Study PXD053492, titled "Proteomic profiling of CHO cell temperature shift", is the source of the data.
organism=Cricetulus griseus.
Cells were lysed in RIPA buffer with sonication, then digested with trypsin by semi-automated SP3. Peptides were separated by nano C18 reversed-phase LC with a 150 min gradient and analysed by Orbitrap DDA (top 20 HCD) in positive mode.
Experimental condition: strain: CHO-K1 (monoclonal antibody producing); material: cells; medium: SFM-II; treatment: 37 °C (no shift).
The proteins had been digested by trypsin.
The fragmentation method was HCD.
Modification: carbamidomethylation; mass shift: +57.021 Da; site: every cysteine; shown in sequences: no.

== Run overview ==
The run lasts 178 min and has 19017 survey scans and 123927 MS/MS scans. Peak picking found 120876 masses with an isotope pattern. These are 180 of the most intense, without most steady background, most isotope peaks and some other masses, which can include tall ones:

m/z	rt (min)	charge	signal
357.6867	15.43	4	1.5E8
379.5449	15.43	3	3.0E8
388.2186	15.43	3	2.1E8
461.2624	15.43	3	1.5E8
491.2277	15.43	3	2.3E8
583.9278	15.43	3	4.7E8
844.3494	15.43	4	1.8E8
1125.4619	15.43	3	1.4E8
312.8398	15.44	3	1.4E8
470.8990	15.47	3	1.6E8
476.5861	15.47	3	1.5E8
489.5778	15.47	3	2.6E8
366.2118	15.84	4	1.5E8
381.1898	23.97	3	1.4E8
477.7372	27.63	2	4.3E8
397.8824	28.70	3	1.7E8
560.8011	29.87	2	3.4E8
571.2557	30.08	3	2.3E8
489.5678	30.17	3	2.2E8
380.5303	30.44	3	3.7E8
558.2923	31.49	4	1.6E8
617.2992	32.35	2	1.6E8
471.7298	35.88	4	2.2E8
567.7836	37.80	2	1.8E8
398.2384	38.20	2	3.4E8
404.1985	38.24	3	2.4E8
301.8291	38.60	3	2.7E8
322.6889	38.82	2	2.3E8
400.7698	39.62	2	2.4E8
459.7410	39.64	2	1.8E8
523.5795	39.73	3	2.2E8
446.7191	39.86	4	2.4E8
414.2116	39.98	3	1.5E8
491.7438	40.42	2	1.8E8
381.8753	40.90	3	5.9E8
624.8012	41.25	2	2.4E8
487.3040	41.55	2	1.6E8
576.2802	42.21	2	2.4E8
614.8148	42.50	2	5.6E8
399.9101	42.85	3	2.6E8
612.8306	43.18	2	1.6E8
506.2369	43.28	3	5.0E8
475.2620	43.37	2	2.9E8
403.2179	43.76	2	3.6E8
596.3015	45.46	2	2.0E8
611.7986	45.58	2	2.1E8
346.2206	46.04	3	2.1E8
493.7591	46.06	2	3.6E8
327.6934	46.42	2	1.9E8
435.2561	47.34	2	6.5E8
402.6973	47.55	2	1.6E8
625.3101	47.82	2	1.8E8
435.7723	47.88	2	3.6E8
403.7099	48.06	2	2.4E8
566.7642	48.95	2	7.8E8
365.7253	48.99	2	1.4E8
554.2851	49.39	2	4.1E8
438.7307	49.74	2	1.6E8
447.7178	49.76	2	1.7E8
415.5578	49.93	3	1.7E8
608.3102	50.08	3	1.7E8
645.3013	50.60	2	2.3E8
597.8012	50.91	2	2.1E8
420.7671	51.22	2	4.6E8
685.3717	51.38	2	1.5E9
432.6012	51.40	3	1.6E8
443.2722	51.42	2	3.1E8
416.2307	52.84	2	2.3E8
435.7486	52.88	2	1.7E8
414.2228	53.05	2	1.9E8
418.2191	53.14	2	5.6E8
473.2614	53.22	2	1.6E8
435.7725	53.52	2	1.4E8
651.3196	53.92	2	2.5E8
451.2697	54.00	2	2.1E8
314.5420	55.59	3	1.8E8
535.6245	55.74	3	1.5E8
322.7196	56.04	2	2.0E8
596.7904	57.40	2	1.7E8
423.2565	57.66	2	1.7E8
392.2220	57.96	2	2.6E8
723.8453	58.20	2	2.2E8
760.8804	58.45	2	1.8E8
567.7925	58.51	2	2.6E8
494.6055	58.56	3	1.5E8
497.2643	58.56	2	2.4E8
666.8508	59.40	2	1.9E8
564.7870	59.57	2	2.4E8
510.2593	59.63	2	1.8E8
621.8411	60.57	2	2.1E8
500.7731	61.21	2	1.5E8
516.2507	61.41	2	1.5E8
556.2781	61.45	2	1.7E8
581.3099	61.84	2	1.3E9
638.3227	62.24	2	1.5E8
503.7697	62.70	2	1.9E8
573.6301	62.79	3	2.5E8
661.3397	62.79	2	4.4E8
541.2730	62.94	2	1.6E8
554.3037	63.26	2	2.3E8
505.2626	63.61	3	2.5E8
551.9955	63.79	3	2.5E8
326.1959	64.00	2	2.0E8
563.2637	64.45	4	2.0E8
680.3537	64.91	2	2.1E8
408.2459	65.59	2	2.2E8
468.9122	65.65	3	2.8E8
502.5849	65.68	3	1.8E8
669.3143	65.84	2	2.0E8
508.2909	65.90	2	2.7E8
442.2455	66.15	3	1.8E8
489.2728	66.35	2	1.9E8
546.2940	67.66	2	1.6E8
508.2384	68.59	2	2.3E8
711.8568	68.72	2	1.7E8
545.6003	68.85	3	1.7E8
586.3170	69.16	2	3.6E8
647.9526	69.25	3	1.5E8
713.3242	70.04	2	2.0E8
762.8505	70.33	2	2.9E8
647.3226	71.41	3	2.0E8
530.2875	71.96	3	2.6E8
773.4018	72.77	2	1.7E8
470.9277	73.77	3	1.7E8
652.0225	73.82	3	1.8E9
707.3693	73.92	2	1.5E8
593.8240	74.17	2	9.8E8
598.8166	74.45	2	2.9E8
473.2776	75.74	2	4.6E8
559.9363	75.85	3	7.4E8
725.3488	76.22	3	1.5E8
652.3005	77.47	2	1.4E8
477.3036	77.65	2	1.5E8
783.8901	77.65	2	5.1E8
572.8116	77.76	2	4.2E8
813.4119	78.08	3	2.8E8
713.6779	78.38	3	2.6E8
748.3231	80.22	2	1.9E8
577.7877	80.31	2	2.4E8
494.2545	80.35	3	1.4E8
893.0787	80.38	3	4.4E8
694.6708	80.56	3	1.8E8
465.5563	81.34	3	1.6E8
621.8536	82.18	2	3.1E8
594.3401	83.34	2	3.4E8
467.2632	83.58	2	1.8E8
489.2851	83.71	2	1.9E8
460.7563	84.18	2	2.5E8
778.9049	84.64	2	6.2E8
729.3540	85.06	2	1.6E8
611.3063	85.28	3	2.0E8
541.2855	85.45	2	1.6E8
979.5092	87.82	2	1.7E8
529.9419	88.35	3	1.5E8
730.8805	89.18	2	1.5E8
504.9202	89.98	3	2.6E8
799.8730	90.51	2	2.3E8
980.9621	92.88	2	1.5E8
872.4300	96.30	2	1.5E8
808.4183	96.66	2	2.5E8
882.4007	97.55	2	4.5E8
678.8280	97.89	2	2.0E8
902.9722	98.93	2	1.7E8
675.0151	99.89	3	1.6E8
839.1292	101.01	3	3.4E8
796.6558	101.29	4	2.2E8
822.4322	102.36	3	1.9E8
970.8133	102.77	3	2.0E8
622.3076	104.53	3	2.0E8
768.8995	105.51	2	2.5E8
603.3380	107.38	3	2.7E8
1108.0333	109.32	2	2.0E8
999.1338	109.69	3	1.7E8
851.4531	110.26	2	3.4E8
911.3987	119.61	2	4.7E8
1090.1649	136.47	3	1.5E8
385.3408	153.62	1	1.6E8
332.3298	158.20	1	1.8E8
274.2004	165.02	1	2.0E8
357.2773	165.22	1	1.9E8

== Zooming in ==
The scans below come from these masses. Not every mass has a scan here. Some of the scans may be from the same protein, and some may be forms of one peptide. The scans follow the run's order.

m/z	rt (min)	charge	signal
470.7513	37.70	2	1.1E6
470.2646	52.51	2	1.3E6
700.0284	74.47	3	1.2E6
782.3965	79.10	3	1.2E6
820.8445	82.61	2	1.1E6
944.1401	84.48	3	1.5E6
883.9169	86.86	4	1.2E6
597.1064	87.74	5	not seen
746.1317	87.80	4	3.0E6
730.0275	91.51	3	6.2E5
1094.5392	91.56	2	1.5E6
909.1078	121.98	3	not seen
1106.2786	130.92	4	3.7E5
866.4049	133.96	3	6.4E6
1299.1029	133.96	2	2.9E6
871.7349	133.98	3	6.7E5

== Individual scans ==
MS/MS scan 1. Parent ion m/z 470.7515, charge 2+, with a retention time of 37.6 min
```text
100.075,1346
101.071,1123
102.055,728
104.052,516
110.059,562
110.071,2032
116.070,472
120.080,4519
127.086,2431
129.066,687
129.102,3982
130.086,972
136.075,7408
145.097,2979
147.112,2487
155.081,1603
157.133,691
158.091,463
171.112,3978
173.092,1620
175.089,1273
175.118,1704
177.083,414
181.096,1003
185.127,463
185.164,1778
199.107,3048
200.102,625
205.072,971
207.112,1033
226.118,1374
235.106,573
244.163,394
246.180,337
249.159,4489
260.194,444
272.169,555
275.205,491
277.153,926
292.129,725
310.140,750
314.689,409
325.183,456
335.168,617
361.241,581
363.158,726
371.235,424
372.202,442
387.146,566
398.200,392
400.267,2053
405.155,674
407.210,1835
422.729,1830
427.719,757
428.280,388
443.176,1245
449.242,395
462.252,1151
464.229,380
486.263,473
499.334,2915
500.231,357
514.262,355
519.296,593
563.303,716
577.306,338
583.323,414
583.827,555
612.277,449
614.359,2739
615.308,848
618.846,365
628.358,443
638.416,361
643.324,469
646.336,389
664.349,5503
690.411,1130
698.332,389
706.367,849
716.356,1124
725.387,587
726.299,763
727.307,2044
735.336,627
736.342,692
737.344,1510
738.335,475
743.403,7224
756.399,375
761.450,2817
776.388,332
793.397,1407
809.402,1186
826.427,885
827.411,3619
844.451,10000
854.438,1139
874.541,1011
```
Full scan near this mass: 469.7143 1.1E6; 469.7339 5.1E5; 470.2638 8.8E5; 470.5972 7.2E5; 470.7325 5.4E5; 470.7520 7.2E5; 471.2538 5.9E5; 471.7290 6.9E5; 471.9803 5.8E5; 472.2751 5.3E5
Ions assigned: 147.112 = y1 +K, 260.194 = y2 +I, 361.241 = y3 +T, 563.303 = y5 +SD, 664.349 = y6 +T, 827.411 = y7 +Y, 277.153 = b2 +IY, 129.102 = y1-H2O, 130.086 = y1-NH3, 646.336 = y6-H2O, 809.402 = y7-H2O, 776.388 = b7-H2O, 249.159 = a2, 136.075 = imm(Y)
Leading candidate: IYTSDTIK
Assignment confidence: 99%
Source protein: Unconventional myosin-VI (Myo6, A0A8C2N4A8)

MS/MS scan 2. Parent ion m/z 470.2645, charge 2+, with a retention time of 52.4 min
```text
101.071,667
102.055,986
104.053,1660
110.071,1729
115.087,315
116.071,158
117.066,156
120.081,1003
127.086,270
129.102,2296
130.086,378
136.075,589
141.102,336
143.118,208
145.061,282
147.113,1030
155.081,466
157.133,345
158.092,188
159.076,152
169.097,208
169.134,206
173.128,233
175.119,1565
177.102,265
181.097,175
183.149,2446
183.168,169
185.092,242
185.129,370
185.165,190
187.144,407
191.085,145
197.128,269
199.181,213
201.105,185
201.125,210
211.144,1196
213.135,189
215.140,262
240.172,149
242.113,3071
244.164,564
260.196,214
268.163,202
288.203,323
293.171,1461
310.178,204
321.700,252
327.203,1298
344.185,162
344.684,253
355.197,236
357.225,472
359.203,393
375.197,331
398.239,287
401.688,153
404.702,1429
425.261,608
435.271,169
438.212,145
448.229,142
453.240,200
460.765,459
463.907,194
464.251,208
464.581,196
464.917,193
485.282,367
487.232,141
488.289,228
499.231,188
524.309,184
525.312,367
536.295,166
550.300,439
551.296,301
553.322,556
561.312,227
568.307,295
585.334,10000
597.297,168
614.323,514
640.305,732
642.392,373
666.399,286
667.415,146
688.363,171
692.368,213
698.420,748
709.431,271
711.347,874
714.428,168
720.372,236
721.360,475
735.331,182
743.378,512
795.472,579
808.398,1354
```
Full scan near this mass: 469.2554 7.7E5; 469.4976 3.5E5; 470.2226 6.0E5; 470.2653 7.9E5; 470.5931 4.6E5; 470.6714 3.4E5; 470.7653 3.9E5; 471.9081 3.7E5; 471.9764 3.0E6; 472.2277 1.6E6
Ions assigned: 175.119 = y1 +R, 375.197 = y3 +AE, 585.334 = y5 +PI, 293.171 = y5 2+, 698.420 = y6 +L, 795.472 = y7 +P, 398.239 = y7 2+, 145.061 = b2 +SG, 242.113 = b3 +P, 355.197 = b4 +L, 158.092 = y1-NH3, 568.307 = y5-NH3, 117.066 = a2, 327.203 = a4, 268.163 = internal GPL, 102.055 = imm(E)
Leading candidate: SGPLPIAER
Assignment confidence: 99%
Source protein: Exosome complex component 10 (H671_2g6267, A0A061IDI5)

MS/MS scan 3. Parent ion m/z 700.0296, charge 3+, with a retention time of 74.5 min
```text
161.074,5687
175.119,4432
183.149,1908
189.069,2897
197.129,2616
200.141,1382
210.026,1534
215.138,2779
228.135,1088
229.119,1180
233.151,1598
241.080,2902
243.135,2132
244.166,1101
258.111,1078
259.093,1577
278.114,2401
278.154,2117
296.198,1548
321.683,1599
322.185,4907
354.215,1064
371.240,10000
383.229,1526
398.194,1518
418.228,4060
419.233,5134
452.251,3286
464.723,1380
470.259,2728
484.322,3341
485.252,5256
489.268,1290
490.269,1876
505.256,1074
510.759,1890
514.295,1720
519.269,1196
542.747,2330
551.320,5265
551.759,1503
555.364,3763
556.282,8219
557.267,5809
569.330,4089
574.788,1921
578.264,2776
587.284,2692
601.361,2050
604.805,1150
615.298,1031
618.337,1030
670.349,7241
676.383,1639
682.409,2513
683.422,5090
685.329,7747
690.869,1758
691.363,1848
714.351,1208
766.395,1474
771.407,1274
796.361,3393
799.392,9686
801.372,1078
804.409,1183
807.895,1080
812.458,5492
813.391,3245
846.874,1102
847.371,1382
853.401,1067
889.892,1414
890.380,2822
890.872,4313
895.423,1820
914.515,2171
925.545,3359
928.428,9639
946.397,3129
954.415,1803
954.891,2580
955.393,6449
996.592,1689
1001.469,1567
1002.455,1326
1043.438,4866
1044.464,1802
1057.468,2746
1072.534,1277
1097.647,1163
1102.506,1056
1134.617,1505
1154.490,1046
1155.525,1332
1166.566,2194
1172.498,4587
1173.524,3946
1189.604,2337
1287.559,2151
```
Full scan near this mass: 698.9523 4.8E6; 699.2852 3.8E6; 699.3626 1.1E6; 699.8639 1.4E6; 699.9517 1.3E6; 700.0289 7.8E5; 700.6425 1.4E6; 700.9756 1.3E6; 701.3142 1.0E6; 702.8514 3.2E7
Ions assigned: 175.119 = y1 +R, 371.240 = y3 +PV, 484.322 = y4 +I, 555.364 = y5 +A, 683.422 = y6 +Q, 812.458 = y7 +E, 925.545 = y8 +L, 996.592 = y9 +A, 1097.647 = y10 +T, 714.351 = b6, 801.372 = b7 +S, 1001.469 = b9 +EA, 1102.506 = b10 +T, 551.759 = b10 2+, 1173.524 = b11 +A, 587.284 = b11 2+, 807.895 = b15 2+, 354.215 = y3-NH3, 813.391 = y15-NH3 2+, 542.747 = b10-H2O 2+, 1155.525 = b11-H2O, 578.264 = b11-H2O 2+
Leading candidate: KQAQEESEATALEQAIPVR
Assignment confidence: 99%
Source protein: Exosome complex component 10 (H671_2g6267, A0A061IDI5)
Apparently also in the isolation window: GIRDDIEEEDDQEAYFR, charge 3, m/z 700.64; its peaks: 485.252 = y3, 557.267 = b5, 685.329 = y5, 1172.498 = y9

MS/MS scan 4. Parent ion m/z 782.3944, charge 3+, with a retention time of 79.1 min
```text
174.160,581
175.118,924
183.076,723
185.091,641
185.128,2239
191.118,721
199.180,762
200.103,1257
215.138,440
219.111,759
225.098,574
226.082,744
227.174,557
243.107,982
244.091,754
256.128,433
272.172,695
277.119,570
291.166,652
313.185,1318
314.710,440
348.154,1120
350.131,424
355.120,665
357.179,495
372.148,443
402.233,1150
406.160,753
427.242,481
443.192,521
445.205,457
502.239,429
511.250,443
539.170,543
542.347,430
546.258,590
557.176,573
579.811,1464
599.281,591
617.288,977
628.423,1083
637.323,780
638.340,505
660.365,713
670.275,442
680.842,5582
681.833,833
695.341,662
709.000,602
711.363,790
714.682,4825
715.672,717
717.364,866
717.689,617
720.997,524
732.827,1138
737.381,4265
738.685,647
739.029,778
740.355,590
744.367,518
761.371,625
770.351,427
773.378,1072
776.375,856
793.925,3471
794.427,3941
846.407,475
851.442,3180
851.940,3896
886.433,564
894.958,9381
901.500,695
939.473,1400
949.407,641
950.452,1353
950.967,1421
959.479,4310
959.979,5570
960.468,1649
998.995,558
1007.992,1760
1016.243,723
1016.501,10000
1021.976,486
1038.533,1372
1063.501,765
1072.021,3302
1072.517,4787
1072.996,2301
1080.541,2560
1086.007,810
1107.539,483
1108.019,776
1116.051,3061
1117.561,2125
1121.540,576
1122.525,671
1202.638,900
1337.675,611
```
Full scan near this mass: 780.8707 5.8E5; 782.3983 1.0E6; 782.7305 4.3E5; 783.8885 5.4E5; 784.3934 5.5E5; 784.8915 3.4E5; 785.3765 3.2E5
Ions assigned: 175.118 = y1 +R, 628.423 = y5, 579.811 = y10 2+, 637.323 = y11 2+ +D, 680.842 = y12 2+ +S, 737.381 = y13 2+ +I, 793.925 = y14 2+ +L, 851.442 = y15 2+ +D, 894.958 = y16 2+ +S, 959.479 = y17 2+ +E, 1016.501 = y18 2+ +N, 1080.541 = y19 2+ +Q, 1116.051 = y20 2+ +A, 744.367 = y20 3+, 185.128 = b2 +IA, 313.185 = b3 +Q, 886.433 = y16-NH3 2+, 950.967 = y17-NH3 2+, 1007.992 = y18-NH3 2+, 1072.021 = y19-NH3 2+, 1107.539 = y20-NH3 2+, 776.375 = p-NH3 3+, 199.180 = internal LI-CO, 200.103 = internal AQ, 226.082 = internal NE-H2O, 227.174 = internal LI, 243.107 = internal QN, 244.091 = internal NE, 372.148 = internal QNE, 794.427 = y14 2+ isotope, 851.940 = y15 2+ isotope, 959.979 = y17 2+ isotope, 1072.517 = y19-NH3 2+ isotope
Leading candidate: IAQNESDLISDEAQSDLALRR at M+1
Assignment confidence: 99%
Source protein: Unconventional myosin-VI (Myo6, A0A8C2N4A8)

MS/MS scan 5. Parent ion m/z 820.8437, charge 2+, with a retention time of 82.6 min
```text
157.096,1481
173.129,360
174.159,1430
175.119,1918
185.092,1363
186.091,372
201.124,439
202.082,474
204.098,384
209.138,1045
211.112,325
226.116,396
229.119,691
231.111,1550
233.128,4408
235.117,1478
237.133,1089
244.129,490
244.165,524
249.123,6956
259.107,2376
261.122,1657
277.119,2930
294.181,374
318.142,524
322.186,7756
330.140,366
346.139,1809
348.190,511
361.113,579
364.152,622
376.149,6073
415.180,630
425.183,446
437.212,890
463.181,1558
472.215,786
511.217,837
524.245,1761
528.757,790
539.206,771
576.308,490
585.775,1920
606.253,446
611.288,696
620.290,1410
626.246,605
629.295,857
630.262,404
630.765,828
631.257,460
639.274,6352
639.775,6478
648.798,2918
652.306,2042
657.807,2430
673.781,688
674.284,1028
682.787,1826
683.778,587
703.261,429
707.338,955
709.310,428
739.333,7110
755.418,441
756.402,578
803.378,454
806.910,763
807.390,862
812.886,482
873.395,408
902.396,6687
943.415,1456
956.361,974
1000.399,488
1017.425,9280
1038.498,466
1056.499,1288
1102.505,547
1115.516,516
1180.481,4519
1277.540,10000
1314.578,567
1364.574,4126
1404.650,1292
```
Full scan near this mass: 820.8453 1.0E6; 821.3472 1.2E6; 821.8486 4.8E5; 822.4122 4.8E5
Ions assigned: 175.119 = y1 +R, 322.186 = y2 +F, 437.212 = y3 +D, 524.245 = y4 +S, 652.306 = y5 +Q, 739.333 = y6 +S, 902.396 = y7 +Y, 1017.425 = y8 +D, 1180.481 = y9 +Y, 1277.540 = y10 +P, 639.274 = y10 2+, 1364.574 = y11 +S, 682.787 = y11 2+, 277.119 = b2 +EF, 364.152 = b3 +S, 1000.399 = y8-NH3, 630.262 = y10-H2O 2+, 630.765 = y10-NH3 2+, 673.781 = y11-H2O 2+, 674.284 = y11-NH3 2+, 259.107 = b2-H2O, 346.139 = b3-H2O, 606.253 = b5-H2O, 249.123 = a2, 157.096 = internal SP-CO, 185.092 = internal SP, 233.128 = internal PY-CO, 261.122 = internal PY, 376.149 = internal PYD, 463.181 = internal SPYD, 626.246 = internal PYDYS, 639.775 = y10 2+ isotope
Leading candidate: EFSPYDYSQSDFR
Assignment confidence: 99%
Source protein: Exosome complex component 10 (H671_2g6267, A0A061IDI5)

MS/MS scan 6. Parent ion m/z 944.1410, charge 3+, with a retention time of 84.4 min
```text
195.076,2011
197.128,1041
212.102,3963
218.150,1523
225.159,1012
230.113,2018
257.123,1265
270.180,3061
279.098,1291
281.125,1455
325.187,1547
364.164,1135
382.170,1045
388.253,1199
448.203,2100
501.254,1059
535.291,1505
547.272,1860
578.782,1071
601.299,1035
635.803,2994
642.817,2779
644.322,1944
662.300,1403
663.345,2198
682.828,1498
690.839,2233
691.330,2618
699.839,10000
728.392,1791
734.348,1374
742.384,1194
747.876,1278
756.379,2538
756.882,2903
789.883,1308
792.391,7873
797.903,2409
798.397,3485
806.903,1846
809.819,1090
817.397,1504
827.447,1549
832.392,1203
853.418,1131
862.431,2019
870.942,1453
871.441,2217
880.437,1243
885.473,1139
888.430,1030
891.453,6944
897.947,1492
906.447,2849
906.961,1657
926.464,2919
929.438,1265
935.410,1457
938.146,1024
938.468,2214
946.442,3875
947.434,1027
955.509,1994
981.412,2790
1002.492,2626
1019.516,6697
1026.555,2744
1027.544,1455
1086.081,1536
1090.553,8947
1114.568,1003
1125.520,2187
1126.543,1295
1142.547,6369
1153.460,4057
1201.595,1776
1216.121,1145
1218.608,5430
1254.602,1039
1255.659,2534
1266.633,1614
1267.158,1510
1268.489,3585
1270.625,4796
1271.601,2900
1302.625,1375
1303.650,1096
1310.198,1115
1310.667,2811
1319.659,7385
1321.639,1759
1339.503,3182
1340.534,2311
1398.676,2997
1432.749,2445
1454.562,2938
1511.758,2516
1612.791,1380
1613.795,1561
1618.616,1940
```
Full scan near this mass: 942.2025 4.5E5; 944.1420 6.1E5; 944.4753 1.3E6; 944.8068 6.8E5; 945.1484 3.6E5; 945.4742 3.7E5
Ions assigned: 388.253 = y3 +QLK, 535.291 = y4 +M(+15.99), 663.345 = y5 +Q, 792.391 = y6 +E, 891.453 = y7 +V, 1019.516 = y8 +Q, 1090.553 = y9 +A, 1218.608 = y10 +Q, 1319.659 = y11 +T, 1432.749 = y12 +L, 1216.121 = y20 2+, 1266.633 = y21 2+ +T, 212.102 = b2 +NP, 817.397 = b7, 946.442 = b8 +E, 1142.547 = b10 +PV, 1270.625 = b11 +Q, 635.803 = b11 2+, 1398.676 = b12 +Q, 699.839 = b12 2+, 1511.758 = b13 +L, 756.379 = b13 2+, 1612.791 = b14 +T, 806.903 = b14 2+, 870.942 = b15 2+ +Q, 906.447 = b16 2+ +A, 728.392 = y6-CH4SO, 1002.492 = y8-NH3, 501.254 = y8-H2O 2+, 1026.555 = y9-CH4SO, 1201.595 = y10-NH3, 601.299 = y10-NH3 2+, 1255.659 = y11-CH4SO, 1302.625 = y11-NH3, 885.473 = y15-H2O 2+, 195.076 = b2-NH3, 281.125 = b3-H2O, 382.170 = b4-H2O, 1125.520 = b10-NH3, 690.839 = b12-H2O 2+, 691.330 = b12-NH3 2+, 747.876 = b13-NH3 2+, 797.903 = b14-H2O 2+, 798.397 = b14-NH3 2+, 862.431 = b15-NH3 2+, 897.947 = b16-NH3 2+, 938.146 = p-H2O 3+, 938.468 = p-NH3 3+, 197.128 = internal PV, 230.113 = internal TQ, 257.123 = internal QQ, 325.187 = internal PVQ, 756.882 = b13 2+ isotope, 871.441 = b15 2+ isotope, 1613.795 = b14 isotope
Leading candidate: NPSTNFREPVQQLTQAQVEQM(+15.99)QLK
Assignment confidence: 99%
Source protein: Exosome complex component 10 (H671_2g6267, A0A061IDI5)
Apparently also in the isolation window: LGVYDADGDGDFDVDDAK, charge 2, m/z 943.90; its peaks: 218.150 = y2, 270.180 = b3, 448.203 = y4, 547.272 = y5, 662.300 = y6, 981.412 = y9, 1153.460 = y11, 1268.489 = y12

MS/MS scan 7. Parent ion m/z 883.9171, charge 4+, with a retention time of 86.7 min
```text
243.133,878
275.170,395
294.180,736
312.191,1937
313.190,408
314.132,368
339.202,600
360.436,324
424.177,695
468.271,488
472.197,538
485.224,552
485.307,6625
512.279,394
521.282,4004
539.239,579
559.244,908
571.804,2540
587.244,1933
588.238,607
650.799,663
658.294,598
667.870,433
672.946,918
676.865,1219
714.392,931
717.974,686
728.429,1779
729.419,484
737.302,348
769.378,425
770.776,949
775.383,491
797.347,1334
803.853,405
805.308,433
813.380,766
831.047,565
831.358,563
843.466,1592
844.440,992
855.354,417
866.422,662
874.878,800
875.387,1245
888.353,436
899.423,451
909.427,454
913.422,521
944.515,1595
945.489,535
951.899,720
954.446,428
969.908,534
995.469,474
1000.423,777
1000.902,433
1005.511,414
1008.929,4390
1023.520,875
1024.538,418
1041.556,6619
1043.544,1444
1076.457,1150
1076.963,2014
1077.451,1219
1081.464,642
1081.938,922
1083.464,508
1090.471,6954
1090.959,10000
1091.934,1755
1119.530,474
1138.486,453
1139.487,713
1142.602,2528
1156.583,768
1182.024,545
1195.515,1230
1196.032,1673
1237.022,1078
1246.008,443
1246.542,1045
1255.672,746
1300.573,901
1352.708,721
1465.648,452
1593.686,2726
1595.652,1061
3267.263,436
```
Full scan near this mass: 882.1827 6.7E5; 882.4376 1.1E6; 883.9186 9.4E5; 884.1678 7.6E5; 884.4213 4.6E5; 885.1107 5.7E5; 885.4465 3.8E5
Ions assigned: 275.170 = y2 +QK, 485.307 = y4 +PL, 728.429 = y7 +GSV, 843.466 = y8 +D, 944.515 = y9 +T, 1041.556 = y10 +P, 521.282 = y10 2+, 1142.602 = y11 +T, 571.804 = y11 2+, 1255.672 = y12 +I, 676.865 = y13 2+ +P, 1005.511 = y19 2+, 243.133 = b2 +LE, 472.197 = b4 +ND, 1593.686 = b14, 797.347 = b14 2+, 951.899 = b17 2+ +PPD, 1008.929 = b18 2+ +N, 672.946 = b18 3+, 1090.471 = b19 2+ +Y, 1195.515 = b21 2+ +PI, 831.047 = b22 3+ +T, 1024.538 = y10-NH3, 512.279 = y10-H2O 2+, 667.870 = y13-H2O 2+, 1000.423 = b18-NH3 2+, 1081.464 = b19-H2O 2+, 1081.938 = b19-NH3 2+, 1465.648 = b27-H2O 2+, 294.180 = internal PIT-H2O, 312.191 = internal PIT, 314.132 = internal PTD, 339.202 = internal PLQ, 587.244 = internal PPDNY
Leading candidate: LENDLFGPHDCSHAPPDNYPITPTDGSVPLQK at M+1
Assignment confidence: 90%
Source protein: Exosome complex component 10 (H671_2g6267, A0A061IDI5)

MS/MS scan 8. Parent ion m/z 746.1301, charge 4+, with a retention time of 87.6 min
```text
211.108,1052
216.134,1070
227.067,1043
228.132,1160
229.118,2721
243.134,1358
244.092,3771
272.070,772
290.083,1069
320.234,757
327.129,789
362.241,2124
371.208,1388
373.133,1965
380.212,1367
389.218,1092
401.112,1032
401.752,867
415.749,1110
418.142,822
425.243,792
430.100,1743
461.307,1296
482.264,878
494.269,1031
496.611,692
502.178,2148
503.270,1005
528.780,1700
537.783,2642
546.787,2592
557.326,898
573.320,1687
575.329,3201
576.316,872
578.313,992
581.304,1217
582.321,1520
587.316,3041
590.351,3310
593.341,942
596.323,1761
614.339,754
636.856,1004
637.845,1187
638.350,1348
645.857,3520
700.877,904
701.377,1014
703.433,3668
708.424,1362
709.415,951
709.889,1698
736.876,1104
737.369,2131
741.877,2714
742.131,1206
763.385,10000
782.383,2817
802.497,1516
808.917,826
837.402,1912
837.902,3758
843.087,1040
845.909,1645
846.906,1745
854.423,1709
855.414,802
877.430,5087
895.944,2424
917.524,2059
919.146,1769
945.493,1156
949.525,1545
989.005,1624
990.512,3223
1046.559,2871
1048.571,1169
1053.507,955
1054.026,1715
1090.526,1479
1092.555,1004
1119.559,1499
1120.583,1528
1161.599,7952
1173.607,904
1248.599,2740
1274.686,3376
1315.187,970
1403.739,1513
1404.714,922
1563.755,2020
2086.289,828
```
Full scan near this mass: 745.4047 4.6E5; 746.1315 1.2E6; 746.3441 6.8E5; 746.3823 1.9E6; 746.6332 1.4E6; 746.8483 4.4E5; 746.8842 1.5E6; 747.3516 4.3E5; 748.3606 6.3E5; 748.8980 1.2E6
Ions assigned: 362.241 = y3 +SKK, 461.307 = y4 +V, 590.351 = y5 +E, 703.433 = y6 +I, 802.497 = y7 +V, 401.752 = y7 2+, 917.524 = y8 +D, 1046.559 = y9 +E, 1161.599 = y10 +D, 581.304 = y10 2+, 1274.686 = y11 +I, 637.845 = y11 2+, 1403.739 = y12 +E, 1563.755 = y13 +C, 782.383 = y13 2+, 895.944 = y15 2+ +VQ, 945.493 = y16 2+ +V, 989.005 = y17 2+ +S, 1053.507 = y18 2+ +E, 229.118 = b2 +EV, 593.341 = b5 +VKH, 389.218 = b7 2+ +PS, 503.270 = b9 2+ +VE, 1092.555 = b10 +S, 546.787 = b10 2+, 596.323 = b11 2+ +V, 645.857 = b12 2+ +V, 709.889 = b13 2+ +Q, 854.423 = b15 2+ +CE, 1090.526 = b19 2+, 573.320 = y5-NH3, 837.402 = y14-H2O 2+, 837.902 = y14-NH3 2+, 211.108 = b2-H2O, 575.329 = b5-H2O, 576.316 = b5-NH3, 380.212 = b7-H2O 2+, 494.269 = b9-H2O 2+, 537.783 = b10-H2O 2+, 587.316 = b11-H2O 2+, 636.856 = b12-H2O 2+, 700.877 = b13-H2O 2+, 701.377 = b13-NH3 2+, 845.909 = b15-NH3 2+, 741.877 = p-NH3 4+, 216.134 = internal SK, 228.132 = internal VQ, 243.134 = internal EI, 272.070 = internal CE-H2O, 290.083 = internal CE, 418.142 = internal QCE, 638.350 = y11 2+ isotope, 742.131 = p-NH3 4+ isotope
Leading candidate: EVVKHPSVESVVQCEIDEDVIEVSKK
Assignment confidence: 99%
Source protein: Exosome complex component 10 (H671_2g6267, A0A061IDI5)

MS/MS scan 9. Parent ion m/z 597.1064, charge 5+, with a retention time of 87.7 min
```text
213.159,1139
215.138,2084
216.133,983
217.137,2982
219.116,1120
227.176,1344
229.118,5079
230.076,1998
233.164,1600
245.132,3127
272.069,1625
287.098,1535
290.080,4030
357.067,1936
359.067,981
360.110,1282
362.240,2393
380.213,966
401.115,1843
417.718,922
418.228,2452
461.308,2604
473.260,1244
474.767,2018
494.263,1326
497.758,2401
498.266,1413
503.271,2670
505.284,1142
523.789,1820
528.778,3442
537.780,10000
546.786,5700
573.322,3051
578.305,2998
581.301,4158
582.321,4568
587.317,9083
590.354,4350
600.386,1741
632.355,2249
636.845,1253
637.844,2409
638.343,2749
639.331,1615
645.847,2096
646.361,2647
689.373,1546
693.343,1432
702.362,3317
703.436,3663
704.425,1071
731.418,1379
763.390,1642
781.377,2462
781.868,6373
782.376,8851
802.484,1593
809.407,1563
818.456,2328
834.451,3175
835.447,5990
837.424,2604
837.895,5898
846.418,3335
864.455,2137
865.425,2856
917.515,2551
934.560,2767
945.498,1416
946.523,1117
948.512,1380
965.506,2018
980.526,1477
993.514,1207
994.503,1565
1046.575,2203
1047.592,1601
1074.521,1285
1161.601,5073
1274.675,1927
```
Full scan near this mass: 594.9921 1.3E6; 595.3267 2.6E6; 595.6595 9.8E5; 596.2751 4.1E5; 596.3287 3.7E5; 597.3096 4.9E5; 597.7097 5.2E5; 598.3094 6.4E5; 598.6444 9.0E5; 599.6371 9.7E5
Same neutral mass as scan 8, in a different charge state and at about the same time. The peaks in common include that scan's y6, y8, y9, y10, y10 2+, y11, y11 2+ and y13 2+.
Ions assigned: 362.240 = y3 +SKK, 461.308 = y4 +V, 590.354 = y5 +E, 703.436 = y6 +I, 917.515 = y8 +DV, 1046.575 = y9 +E, 523.789 = y9 2+, 1161.601 = y10 +D, 581.301 = y10 2+, 1274.675 = y11 +I, 637.844 = y11 2+, 702.362 = y12 2+ +E, 782.376 = y13 2+ +C, 846.418 = y14 2+ +Q, 229.118 = b2 +EV, 503.271 = b9 2+, 546.786 = b10 2+ +S, 645.847 = b12 2+ +VV, 573.322 = y5-NH3, 837.895 = y14-NH3 2+, 380.213 = b7-H2O 2+, 494.263 = b9-H2O 2+, 537.780 = b10-H2O 2+, 587.317 = b11-H2O 2+, 636.845 = b12-H2O 2+, 781.377 = b14-NH3 2+, 994.503 = p 3+, 213.159 = internal VI, 216.133 = internal SK, 272.069 = internal CE-H2O, 290.080 = internal CE, 638.343 = y11 2+ isotope
Leading candidate: EVVKHPSVESVVQCEIDEDVIEVSKK
Assignment confidence: 99%
Source protein: Exosome complex component 10 (H671_2g6267, A0A061IDI5)

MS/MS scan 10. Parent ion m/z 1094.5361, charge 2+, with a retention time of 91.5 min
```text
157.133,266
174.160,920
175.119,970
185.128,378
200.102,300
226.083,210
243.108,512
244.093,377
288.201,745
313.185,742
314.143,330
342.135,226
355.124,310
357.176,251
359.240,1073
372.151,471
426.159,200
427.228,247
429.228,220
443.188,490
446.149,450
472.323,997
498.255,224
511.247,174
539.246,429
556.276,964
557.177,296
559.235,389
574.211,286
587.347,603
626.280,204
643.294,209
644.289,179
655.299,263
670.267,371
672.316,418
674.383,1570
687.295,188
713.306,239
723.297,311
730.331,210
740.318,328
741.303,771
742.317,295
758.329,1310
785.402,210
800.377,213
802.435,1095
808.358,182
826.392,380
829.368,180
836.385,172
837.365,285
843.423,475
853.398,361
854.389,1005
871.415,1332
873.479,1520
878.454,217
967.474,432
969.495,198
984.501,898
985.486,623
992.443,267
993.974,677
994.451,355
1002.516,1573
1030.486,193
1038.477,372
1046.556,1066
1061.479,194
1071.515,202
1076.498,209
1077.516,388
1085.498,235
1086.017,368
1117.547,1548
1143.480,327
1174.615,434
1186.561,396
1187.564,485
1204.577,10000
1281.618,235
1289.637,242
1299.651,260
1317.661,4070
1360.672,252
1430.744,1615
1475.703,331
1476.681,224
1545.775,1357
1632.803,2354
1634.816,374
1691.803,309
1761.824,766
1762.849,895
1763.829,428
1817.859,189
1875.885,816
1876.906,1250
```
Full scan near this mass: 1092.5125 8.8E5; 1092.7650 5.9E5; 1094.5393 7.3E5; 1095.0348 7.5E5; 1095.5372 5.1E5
Ions assigned: 175.119 = y1 +R, 288.201 = y2 +L, 359.240 = y3 +A, 472.323 = y4 +L, 587.347 = y5 +D, 674.383 = y6 +S, 802.435 = y7 +Q, 873.479 = y8 +A, 1002.516 = y9 +E, 1117.547 = y10 +D, 1204.577 = y11 +S, 1317.661 = y12 +I, 1430.744 = y13 +L, 1545.775 = y14 +D, 1632.803 = y15 +S, 1761.824 = y16 +E, 1875.885 = y17 +N, 185.128 = b2 +IA, 313.185 = b3 +Q, 427.228 = b4 +N, 556.276 = b5 +E, 643.294 = b6 +S, 758.329 = b7 +D, 871.415 = b8 +L, 984.501 = b9 +I, 1071.515 = b10 +S, 1186.561 = b11 +D, 785.402 = y7-NH3, 985.486 = y9-NH3, 1187.564 = y11-NH3, 1299.651 = y12-H2O, 993.974 = y18-NH3 2+, 539.246 = b5-NH3, 626.280 = b6-NH3, 740.318 = b7-H2O, 741.303 = b7-NH3, 853.398 = b8-H2O, 854.389 = b8-NH3, 967.474 = b9-NH3, 157.133 = a2, 730.331 = a7, 843.423 = a8, 1086.017 = p-NH3 2+, 200.102 = internal AQ, 226.083 = internal NE-H2O, 243.108 = internal QN, 244.093 = internal NE, 314.143 = internal AQN, 372.151 = internal QNE, 443.188 = internal AQNE, 446.149 = internal NESD
Leading candidate: IAQNESDLISDEAQSDLALR
Assignment confidence: 99%
Source protein: Unconventional myosin-VI (Myo6, A0A8C2N4A8)

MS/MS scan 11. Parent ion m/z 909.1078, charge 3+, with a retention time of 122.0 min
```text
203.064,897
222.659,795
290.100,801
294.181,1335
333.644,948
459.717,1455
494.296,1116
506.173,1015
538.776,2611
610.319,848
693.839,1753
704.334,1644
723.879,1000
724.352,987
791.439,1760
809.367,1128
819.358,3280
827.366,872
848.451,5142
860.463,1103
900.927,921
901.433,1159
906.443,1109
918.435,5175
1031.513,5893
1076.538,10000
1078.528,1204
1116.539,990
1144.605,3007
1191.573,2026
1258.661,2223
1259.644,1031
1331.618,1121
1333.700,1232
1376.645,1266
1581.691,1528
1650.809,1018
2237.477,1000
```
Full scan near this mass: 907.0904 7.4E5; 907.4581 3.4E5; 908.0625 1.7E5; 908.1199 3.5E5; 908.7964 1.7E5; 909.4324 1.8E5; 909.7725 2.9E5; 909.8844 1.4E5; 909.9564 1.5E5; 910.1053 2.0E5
Ions assigned: 294.181 = y2 +FK, 494.296 = y4 +SL, 791.439 = y7 +PAE, 848.451 = y8 +G, 1076.538 = y10 +PM, 538.776 = y10 2+, 1191.573 = y11 +D, 1581.691 = y15, 704.334 = b6, 819.358 = b7 +D, 918.435 = b8 +V, 459.717 = b8 2+, 1031.513 = b9 +I, 1144.605 = b10 +I, 724.352 = b13 2+ +TDS, 203.064 = internal DS, 290.100 = internal DSS
Leading candidate: KNQDAFDVIITDSSDPMGPAESLFK
Assignment confidence: 99%
Source protein: Exosome complex component 10 (H671_2g6267, A0A061IDI5)

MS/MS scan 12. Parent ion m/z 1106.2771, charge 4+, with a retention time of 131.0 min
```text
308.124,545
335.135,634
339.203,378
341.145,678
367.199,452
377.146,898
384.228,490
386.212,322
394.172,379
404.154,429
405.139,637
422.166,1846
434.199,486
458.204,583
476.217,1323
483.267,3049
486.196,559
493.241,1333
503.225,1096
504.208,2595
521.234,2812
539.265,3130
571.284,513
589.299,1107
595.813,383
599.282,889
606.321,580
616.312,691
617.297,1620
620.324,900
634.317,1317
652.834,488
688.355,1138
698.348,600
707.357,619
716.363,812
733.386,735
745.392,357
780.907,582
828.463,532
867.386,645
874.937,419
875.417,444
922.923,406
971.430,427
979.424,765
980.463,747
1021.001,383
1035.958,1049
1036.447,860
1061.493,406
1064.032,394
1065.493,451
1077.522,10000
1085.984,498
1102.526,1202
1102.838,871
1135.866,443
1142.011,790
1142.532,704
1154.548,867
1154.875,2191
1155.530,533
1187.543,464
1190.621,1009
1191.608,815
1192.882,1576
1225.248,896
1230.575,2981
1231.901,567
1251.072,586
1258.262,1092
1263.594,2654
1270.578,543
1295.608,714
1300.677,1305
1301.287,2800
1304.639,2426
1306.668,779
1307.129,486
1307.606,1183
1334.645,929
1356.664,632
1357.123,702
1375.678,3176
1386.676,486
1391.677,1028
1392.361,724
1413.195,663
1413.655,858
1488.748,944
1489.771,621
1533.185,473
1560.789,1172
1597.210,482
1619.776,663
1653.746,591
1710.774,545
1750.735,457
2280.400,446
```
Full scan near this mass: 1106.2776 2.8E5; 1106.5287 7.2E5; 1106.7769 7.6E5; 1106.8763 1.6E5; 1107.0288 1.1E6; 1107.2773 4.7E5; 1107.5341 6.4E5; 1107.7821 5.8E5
Ions assigned: 386.212 = y3 +NPR, 483.267 = y4 +P, 620.324 = y5 +H, 707.357 = y6 +S, 867.386 = y7 +C, 434.199 = y7 2+, 980.463 = y8 +L, 1077.522 = y9 +P, 539.265 = y9 2+, 1190.621 = y10 +L, 595.813 = y10 2+, 1304.639 = y11 +N, 652.834 = y11 2+, 1375.678 = y12 +A, 688.355 = y12 2+, 1488.748 = y13 +I, 874.937 = y15 2+ +EM, 1102.526 = y27 3+, 1154.548 = y29 3+ +GV, 1192.882 = y30 3+ +D, 1230.575 = y31 3+ +L, 1263.594 = y32 3+ +V, 1301.287 = y33 3+ +L, 308.124 = b3 +SYG, 422.166 = b4 +N, 521.234 = b5 +V, 634.317 = b6 +L, 733.386 = b7 +V, 1251.072 = y21-NH3 2+, 404.154 = b4-H2O, 405.139 = b4-NH3, 503.225 = b5-H2O, 504.208 = b5-NH3, 616.312 = b6-H2O, 617.297 = b6-NH3, 716.363 = b7-NH3, 828.463 = b8-H2O, 394.172 = a4, 493.241 = a5, 606.321 = a6, 335.135 = internal YGN, 458.204 = internal PLCS, 1154.875 = y29 3+ isotope
Leading candidate: SYGNVLVLDGVIQCTERDEFSYQEMIANLPLCSHPNPR
Assignment confidence: 99%
Source protein: Exosome complex component 10 (H671_2g6267, A0A061IDI5)

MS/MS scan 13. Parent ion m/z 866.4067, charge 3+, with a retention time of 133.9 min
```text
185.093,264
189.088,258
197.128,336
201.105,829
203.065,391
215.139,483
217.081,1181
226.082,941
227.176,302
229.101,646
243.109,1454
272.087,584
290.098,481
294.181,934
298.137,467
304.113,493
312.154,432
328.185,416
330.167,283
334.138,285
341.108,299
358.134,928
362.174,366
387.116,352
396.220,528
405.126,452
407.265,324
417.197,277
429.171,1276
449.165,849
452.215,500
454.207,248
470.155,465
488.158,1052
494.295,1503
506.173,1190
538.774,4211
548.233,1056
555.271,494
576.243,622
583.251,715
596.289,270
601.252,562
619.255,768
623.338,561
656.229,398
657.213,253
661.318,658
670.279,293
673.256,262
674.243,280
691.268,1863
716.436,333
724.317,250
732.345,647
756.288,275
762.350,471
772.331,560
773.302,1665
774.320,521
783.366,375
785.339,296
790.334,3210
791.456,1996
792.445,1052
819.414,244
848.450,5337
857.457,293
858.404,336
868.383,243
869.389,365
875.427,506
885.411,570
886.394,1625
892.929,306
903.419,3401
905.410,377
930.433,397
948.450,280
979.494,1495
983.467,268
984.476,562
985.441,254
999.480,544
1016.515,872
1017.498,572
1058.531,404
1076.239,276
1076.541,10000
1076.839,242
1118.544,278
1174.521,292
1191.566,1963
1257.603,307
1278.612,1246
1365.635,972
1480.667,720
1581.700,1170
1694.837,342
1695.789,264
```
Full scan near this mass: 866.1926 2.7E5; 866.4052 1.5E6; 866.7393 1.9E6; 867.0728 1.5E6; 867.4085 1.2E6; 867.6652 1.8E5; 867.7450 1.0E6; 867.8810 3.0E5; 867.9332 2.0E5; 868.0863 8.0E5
Relative to scan 11, the neutral mass is about 128.10 Da lighter. Shared peaks include scan 11's y2, y4, y8, y10, y10 2+, y11 and y15. Shifted by that mass: scan 11's b6 to 576.243 (b5 here), b7 to 691.268 (b6 here), b8 to 790.334 (b7 here), b9 to 903.419 (b8 here), b10 to 1016.515 (b9 here).
Ions assigned: 294.181 = y2 +FK, 407.265 = y3 +L, 494.295 = y4 +S, 623.338 = y5 +E, 396.220 = y7 2+ +PA, 848.450 = y8 +G, 979.494 = y9 +M, 1076.541 = y10 +P, 538.774 = y10 2+, 1191.566 = y11 +D, 596.289 = y11 2+, 1278.612 = y12 +S, 1365.635 = y13 +S, 1480.667 = y14 +D, 1581.700 = y15 +T, 243.109 = b2 +NQ, 358.134 = b3 +D, 429.171 = b4 +A, 576.243 = b5 +F, 691.268 = b6 +D, 790.334 = b7 +V, 903.419 = b8 +I, 1016.515 = b9 +I, 1058.531 = y10-H2O, 226.082 = b2-NH3, 341.108 = b3-NH3, 673.256 = b6-H2O, 674.243 = b6-NH3, 772.331 = b7-H2O, 773.302 = b7-NH3, 885.411 = b8-H2O, 886.394 = b8-NH3, 999.480 = b9-NH3, 875.427 = a8, 189.088 = internal TD-CO, 197.128 = internal IT-H2O, 201.105 = internal PM-CO, 203.065 = internal DS, 215.139 = internal IT, 217.081 = internal TD, 227.176 = internal II, 229.101 = internal PM, 272.087 = internal DSS-H2O, 290.098 = internal DSS, 298.137 = internal PAE, 304.113 = internal TDS, 312.154 = internal ITD-H2O, 328.185 = internal DVI, 330.167 = internal ITD, 334.138 = internal DAF, 362.174 = internal FDV, 405.126 = internal DSSD, 417.197 = internal ITDS, 449.165 = internal DAFD, 583.251 = internal PMGPAE
Leading candidate: NQDAFDVIITDSSDPMGPAESLFK
Assignment confidence: 99%
Source protein: Exosome complex component 10 (H671_2g6267, A0A061IDI5)

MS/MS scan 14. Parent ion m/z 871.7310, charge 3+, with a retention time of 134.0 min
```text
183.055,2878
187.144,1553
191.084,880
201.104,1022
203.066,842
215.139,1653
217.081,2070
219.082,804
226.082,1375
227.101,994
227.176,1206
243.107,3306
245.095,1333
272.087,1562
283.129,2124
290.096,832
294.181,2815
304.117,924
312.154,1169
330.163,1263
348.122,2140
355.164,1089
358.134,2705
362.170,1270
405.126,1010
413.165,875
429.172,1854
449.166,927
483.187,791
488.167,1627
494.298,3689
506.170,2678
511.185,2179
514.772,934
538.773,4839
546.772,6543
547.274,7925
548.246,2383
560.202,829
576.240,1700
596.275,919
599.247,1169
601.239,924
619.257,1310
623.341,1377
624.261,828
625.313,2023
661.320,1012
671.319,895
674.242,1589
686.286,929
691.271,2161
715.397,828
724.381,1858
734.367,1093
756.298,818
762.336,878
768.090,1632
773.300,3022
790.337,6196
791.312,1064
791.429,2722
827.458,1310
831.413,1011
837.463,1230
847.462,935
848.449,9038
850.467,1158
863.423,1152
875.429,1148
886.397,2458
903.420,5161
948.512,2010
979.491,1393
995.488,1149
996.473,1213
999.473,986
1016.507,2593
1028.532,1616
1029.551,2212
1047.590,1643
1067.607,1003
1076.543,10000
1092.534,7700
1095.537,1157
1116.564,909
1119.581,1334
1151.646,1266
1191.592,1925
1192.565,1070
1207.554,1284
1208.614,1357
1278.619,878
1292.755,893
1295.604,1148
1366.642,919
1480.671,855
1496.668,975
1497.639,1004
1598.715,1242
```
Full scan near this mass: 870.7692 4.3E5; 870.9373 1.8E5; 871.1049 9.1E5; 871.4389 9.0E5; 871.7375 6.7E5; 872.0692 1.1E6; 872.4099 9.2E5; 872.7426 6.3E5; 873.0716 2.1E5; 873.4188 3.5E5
Relative to scan 13, this peptide measures about 15.97 Da heavier. Recurring here: scan 13's b6, b7, b8, b9, y2, y4, y5 and y8. Shifted by that mass, divided by the ion's charge: scan 13's y9 to 995.488, y10 to 1092.534, y10 2+ to 546.772, y11 to 1207.554, y14 to 1496.668.
Ions assigned: 294.181 = y2 +FK, 494.298 = y4 +SL, 623.341 = y5 +E, 791.429 = y7 +PA, 848.449 = y8 +G, 995.488 = y9 +M(+15.99), 1092.534 = y10 +P, 546.772 = y10 2+, 1207.554 = y11 +D, 1496.668 = y14 +DSS, 243.107 = b2 +NQ, 358.134 = b3 +D, 429.172 = b4 +A, 576.240 = b5 +F, 691.271 = b6 +D, 790.337 = b7 +V, 903.420 = b8 +I, 1016.507 = b9 +I, 831.413 = y8-NH3, 514.772 = y10-CH4SO 2+, 226.082 = b2-NH3, 674.242 = b6-NH3, 773.300 = b7-NH3, 886.397 = b8-NH3, 999.473 = b9-NH3, 548.246 = a5, 762.336 = a7, 875.429 = a8, 272.087 = internal DSS-H2O, 290.096 = internal DSS, 312.154 = internal ITD-H2O, 330.163 = internal ITD, 355.164 = internal GPAE, 362.170 = internal FDV, 405.126 = internal DSSD, 449.166 = internal DAFD, 599.247 = internal PM(+15.99)GPAE, 547.274 = y10 2+ isotope
Leading candidate: NQDAFDVIITDSSDPM(+15.99)GPAESLFK
Assignment confidence: 90%
Source protein: Exosome complex component 10 (H671_2g6267, A0A061IDI5)

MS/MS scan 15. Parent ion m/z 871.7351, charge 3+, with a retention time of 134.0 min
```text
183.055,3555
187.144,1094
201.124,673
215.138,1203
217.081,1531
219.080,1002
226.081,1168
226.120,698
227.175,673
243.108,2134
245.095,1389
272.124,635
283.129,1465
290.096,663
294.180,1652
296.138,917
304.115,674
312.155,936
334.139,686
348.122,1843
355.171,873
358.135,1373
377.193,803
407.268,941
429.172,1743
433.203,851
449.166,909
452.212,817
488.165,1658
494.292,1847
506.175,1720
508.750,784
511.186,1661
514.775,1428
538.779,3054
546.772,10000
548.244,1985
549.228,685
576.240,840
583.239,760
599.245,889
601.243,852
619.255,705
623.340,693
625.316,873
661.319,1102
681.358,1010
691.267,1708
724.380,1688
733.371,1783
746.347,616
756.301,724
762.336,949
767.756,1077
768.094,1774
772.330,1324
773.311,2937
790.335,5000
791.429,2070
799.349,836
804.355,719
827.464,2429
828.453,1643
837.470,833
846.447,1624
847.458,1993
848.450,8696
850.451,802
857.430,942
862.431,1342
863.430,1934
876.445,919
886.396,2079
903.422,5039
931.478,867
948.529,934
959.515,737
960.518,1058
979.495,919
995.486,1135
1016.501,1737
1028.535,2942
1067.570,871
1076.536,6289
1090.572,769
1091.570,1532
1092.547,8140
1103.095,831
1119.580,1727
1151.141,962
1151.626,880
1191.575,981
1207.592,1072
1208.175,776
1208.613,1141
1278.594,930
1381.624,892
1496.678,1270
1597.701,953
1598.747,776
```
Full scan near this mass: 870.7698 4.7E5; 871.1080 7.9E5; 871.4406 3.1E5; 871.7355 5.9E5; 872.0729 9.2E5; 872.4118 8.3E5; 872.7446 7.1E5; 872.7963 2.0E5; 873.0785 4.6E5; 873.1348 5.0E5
The same precursor as scan 14 and at about the same time. Recurring here: that scan's y2, y4, y5, y7, y8, y9, y10 and y10 2+.
Ions assigned: 294.180 = y2 +FK, 407.268 = y3 +L, 494.292 = y4 +S, 623.340 = y5 +E, 791.429 = y7 +PA, 848.450 = y8 +G, 995.486 = y9 +M(+15.99), 1092.547 = y10 +P, 546.772 = y10 2+, 1381.624 = y13 +SSD, 1597.701 = y15 +TD, 799.349 = y15 2+, 243.108 = b2 +NQ, 358.135 = b3 +D, 429.172 = b4 +A, 576.240 = b5 +F, 691.267 = b6 +D, 790.335 = b7 +V, 903.422 = b8 +I, 1016.501 = b9 +I, 1028.535 = y10-CH4SO, 514.775 = y10-CH4SO 2+, 226.081 = b2-NH3, 772.330 = b7-H2O, 773.311 = b7-NH3, 886.396 = b8-NH3, 548.244 = a5, 762.336 = a7, 187.144 = internal IT-CO, 201.124 = internal SL, 215.138 = internal IT, 217.081 = internal TD, 226.120 = internal GPA, 227.175 = internal II, 245.095 = internal PM(+15.99), 290.096 = internal DSS, 304.115 = internal TDS, 334.139 = internal DAF, 449.166 = internal DAFD, 599.245 = internal PM(+15.99)GPAE
Leading candidate: NQDAFDVIITDSSDPM(+15.99)GPAESLFK
Assignment confidence: 99%
Source protein: Exosome complex component 10 (H671_2g6267, A0A061IDI5)
Apparently also in the isolation window: VGDPPPEGLPGFNSGVMLLNLEAMR, charge 3, m/z 870.77; its peaks: 272.124 = b3, 377.193 = y3, 846.447 = y7, 862.431 = b9, 1090.572 = y9

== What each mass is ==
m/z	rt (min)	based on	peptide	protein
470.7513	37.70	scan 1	IYTSDTIK	Myo6
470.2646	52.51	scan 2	SGPLPIAER	Exosome complex component 10 (A0A061IDI5)
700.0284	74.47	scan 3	KQAQEESEATALEQAIPVR	Exosome complex component 10 (A0A061IDI5)
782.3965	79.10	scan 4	IAQNESDLISDEAQSDLALRR at M+1	Myo6
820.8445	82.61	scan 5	EFSPYDYSQSDFR	Exosome complex component 10 (A0A061IDI5)
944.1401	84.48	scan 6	NPSTNFREPVQQLTQAQVEQM(+15.99)QLK	Exosome complex component 10 (A0A061IDI5)
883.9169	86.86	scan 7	LENDLFGPHDCSHAPPDNYPITPTDGSVPLQK at M+1	Exosome complex component 10 (A0A061IDI5)
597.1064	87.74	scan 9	EVVKHPSVESVVQCEIDEDVIEVSKK	Exosome complex component 10 (A0A061IDI5)
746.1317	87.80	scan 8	EVVKHPSVESVVQCEIDEDVIEVSKK	Exosome complex component 10 (A0A061IDI5)
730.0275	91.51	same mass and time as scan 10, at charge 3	IAQNESDLISDEAQSDLALR	Myo6
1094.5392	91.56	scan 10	IAQNESDLISDEAQSDLALR	Myo6
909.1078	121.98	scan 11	KNQDAFDVIITDSSDPMGPAESLFK	Exosome complex component 10 (A0A061IDI5)
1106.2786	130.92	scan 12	SYGNVLVLDGVIQCTERDEFSYQEMIANLPLCSHPNPR	Exosome complex component 10 (A0A061IDI5)
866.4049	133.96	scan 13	NQDAFDVIITDSSDPMGPAESLFK	Exosome complex component 10 (A0A061IDI5)
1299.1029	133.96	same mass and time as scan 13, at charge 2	NQDAFDVIITDSSDPMGPAESLFK	Exosome complex component 10 (A0A061IDI5)
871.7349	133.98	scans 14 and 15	NQDAFDVIITDSSDPM(+15.99)GPAESLFK	Exosome complex component 10 (A0A061IDI5)

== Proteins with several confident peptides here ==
- Scans 1, 4 and 10: 3 peptides of Unconventional myosin-VI (Myo6, A0A8C2N4A8). These scans cover residues 106-113 and 1016-1036 of its 1266 residues.
- Scans 2, 3, 5, 6, 7, 8, 9, 11, 12, 13, 14 and 15: 9 peptides of Exosome complex component 10 (H671_2g6267, A0A061IDI5). These scans cover residues 593-633, 750-768, 814-826, 888-925, 940-965, 992-1016 and 1084-1107 of its 1165 residues.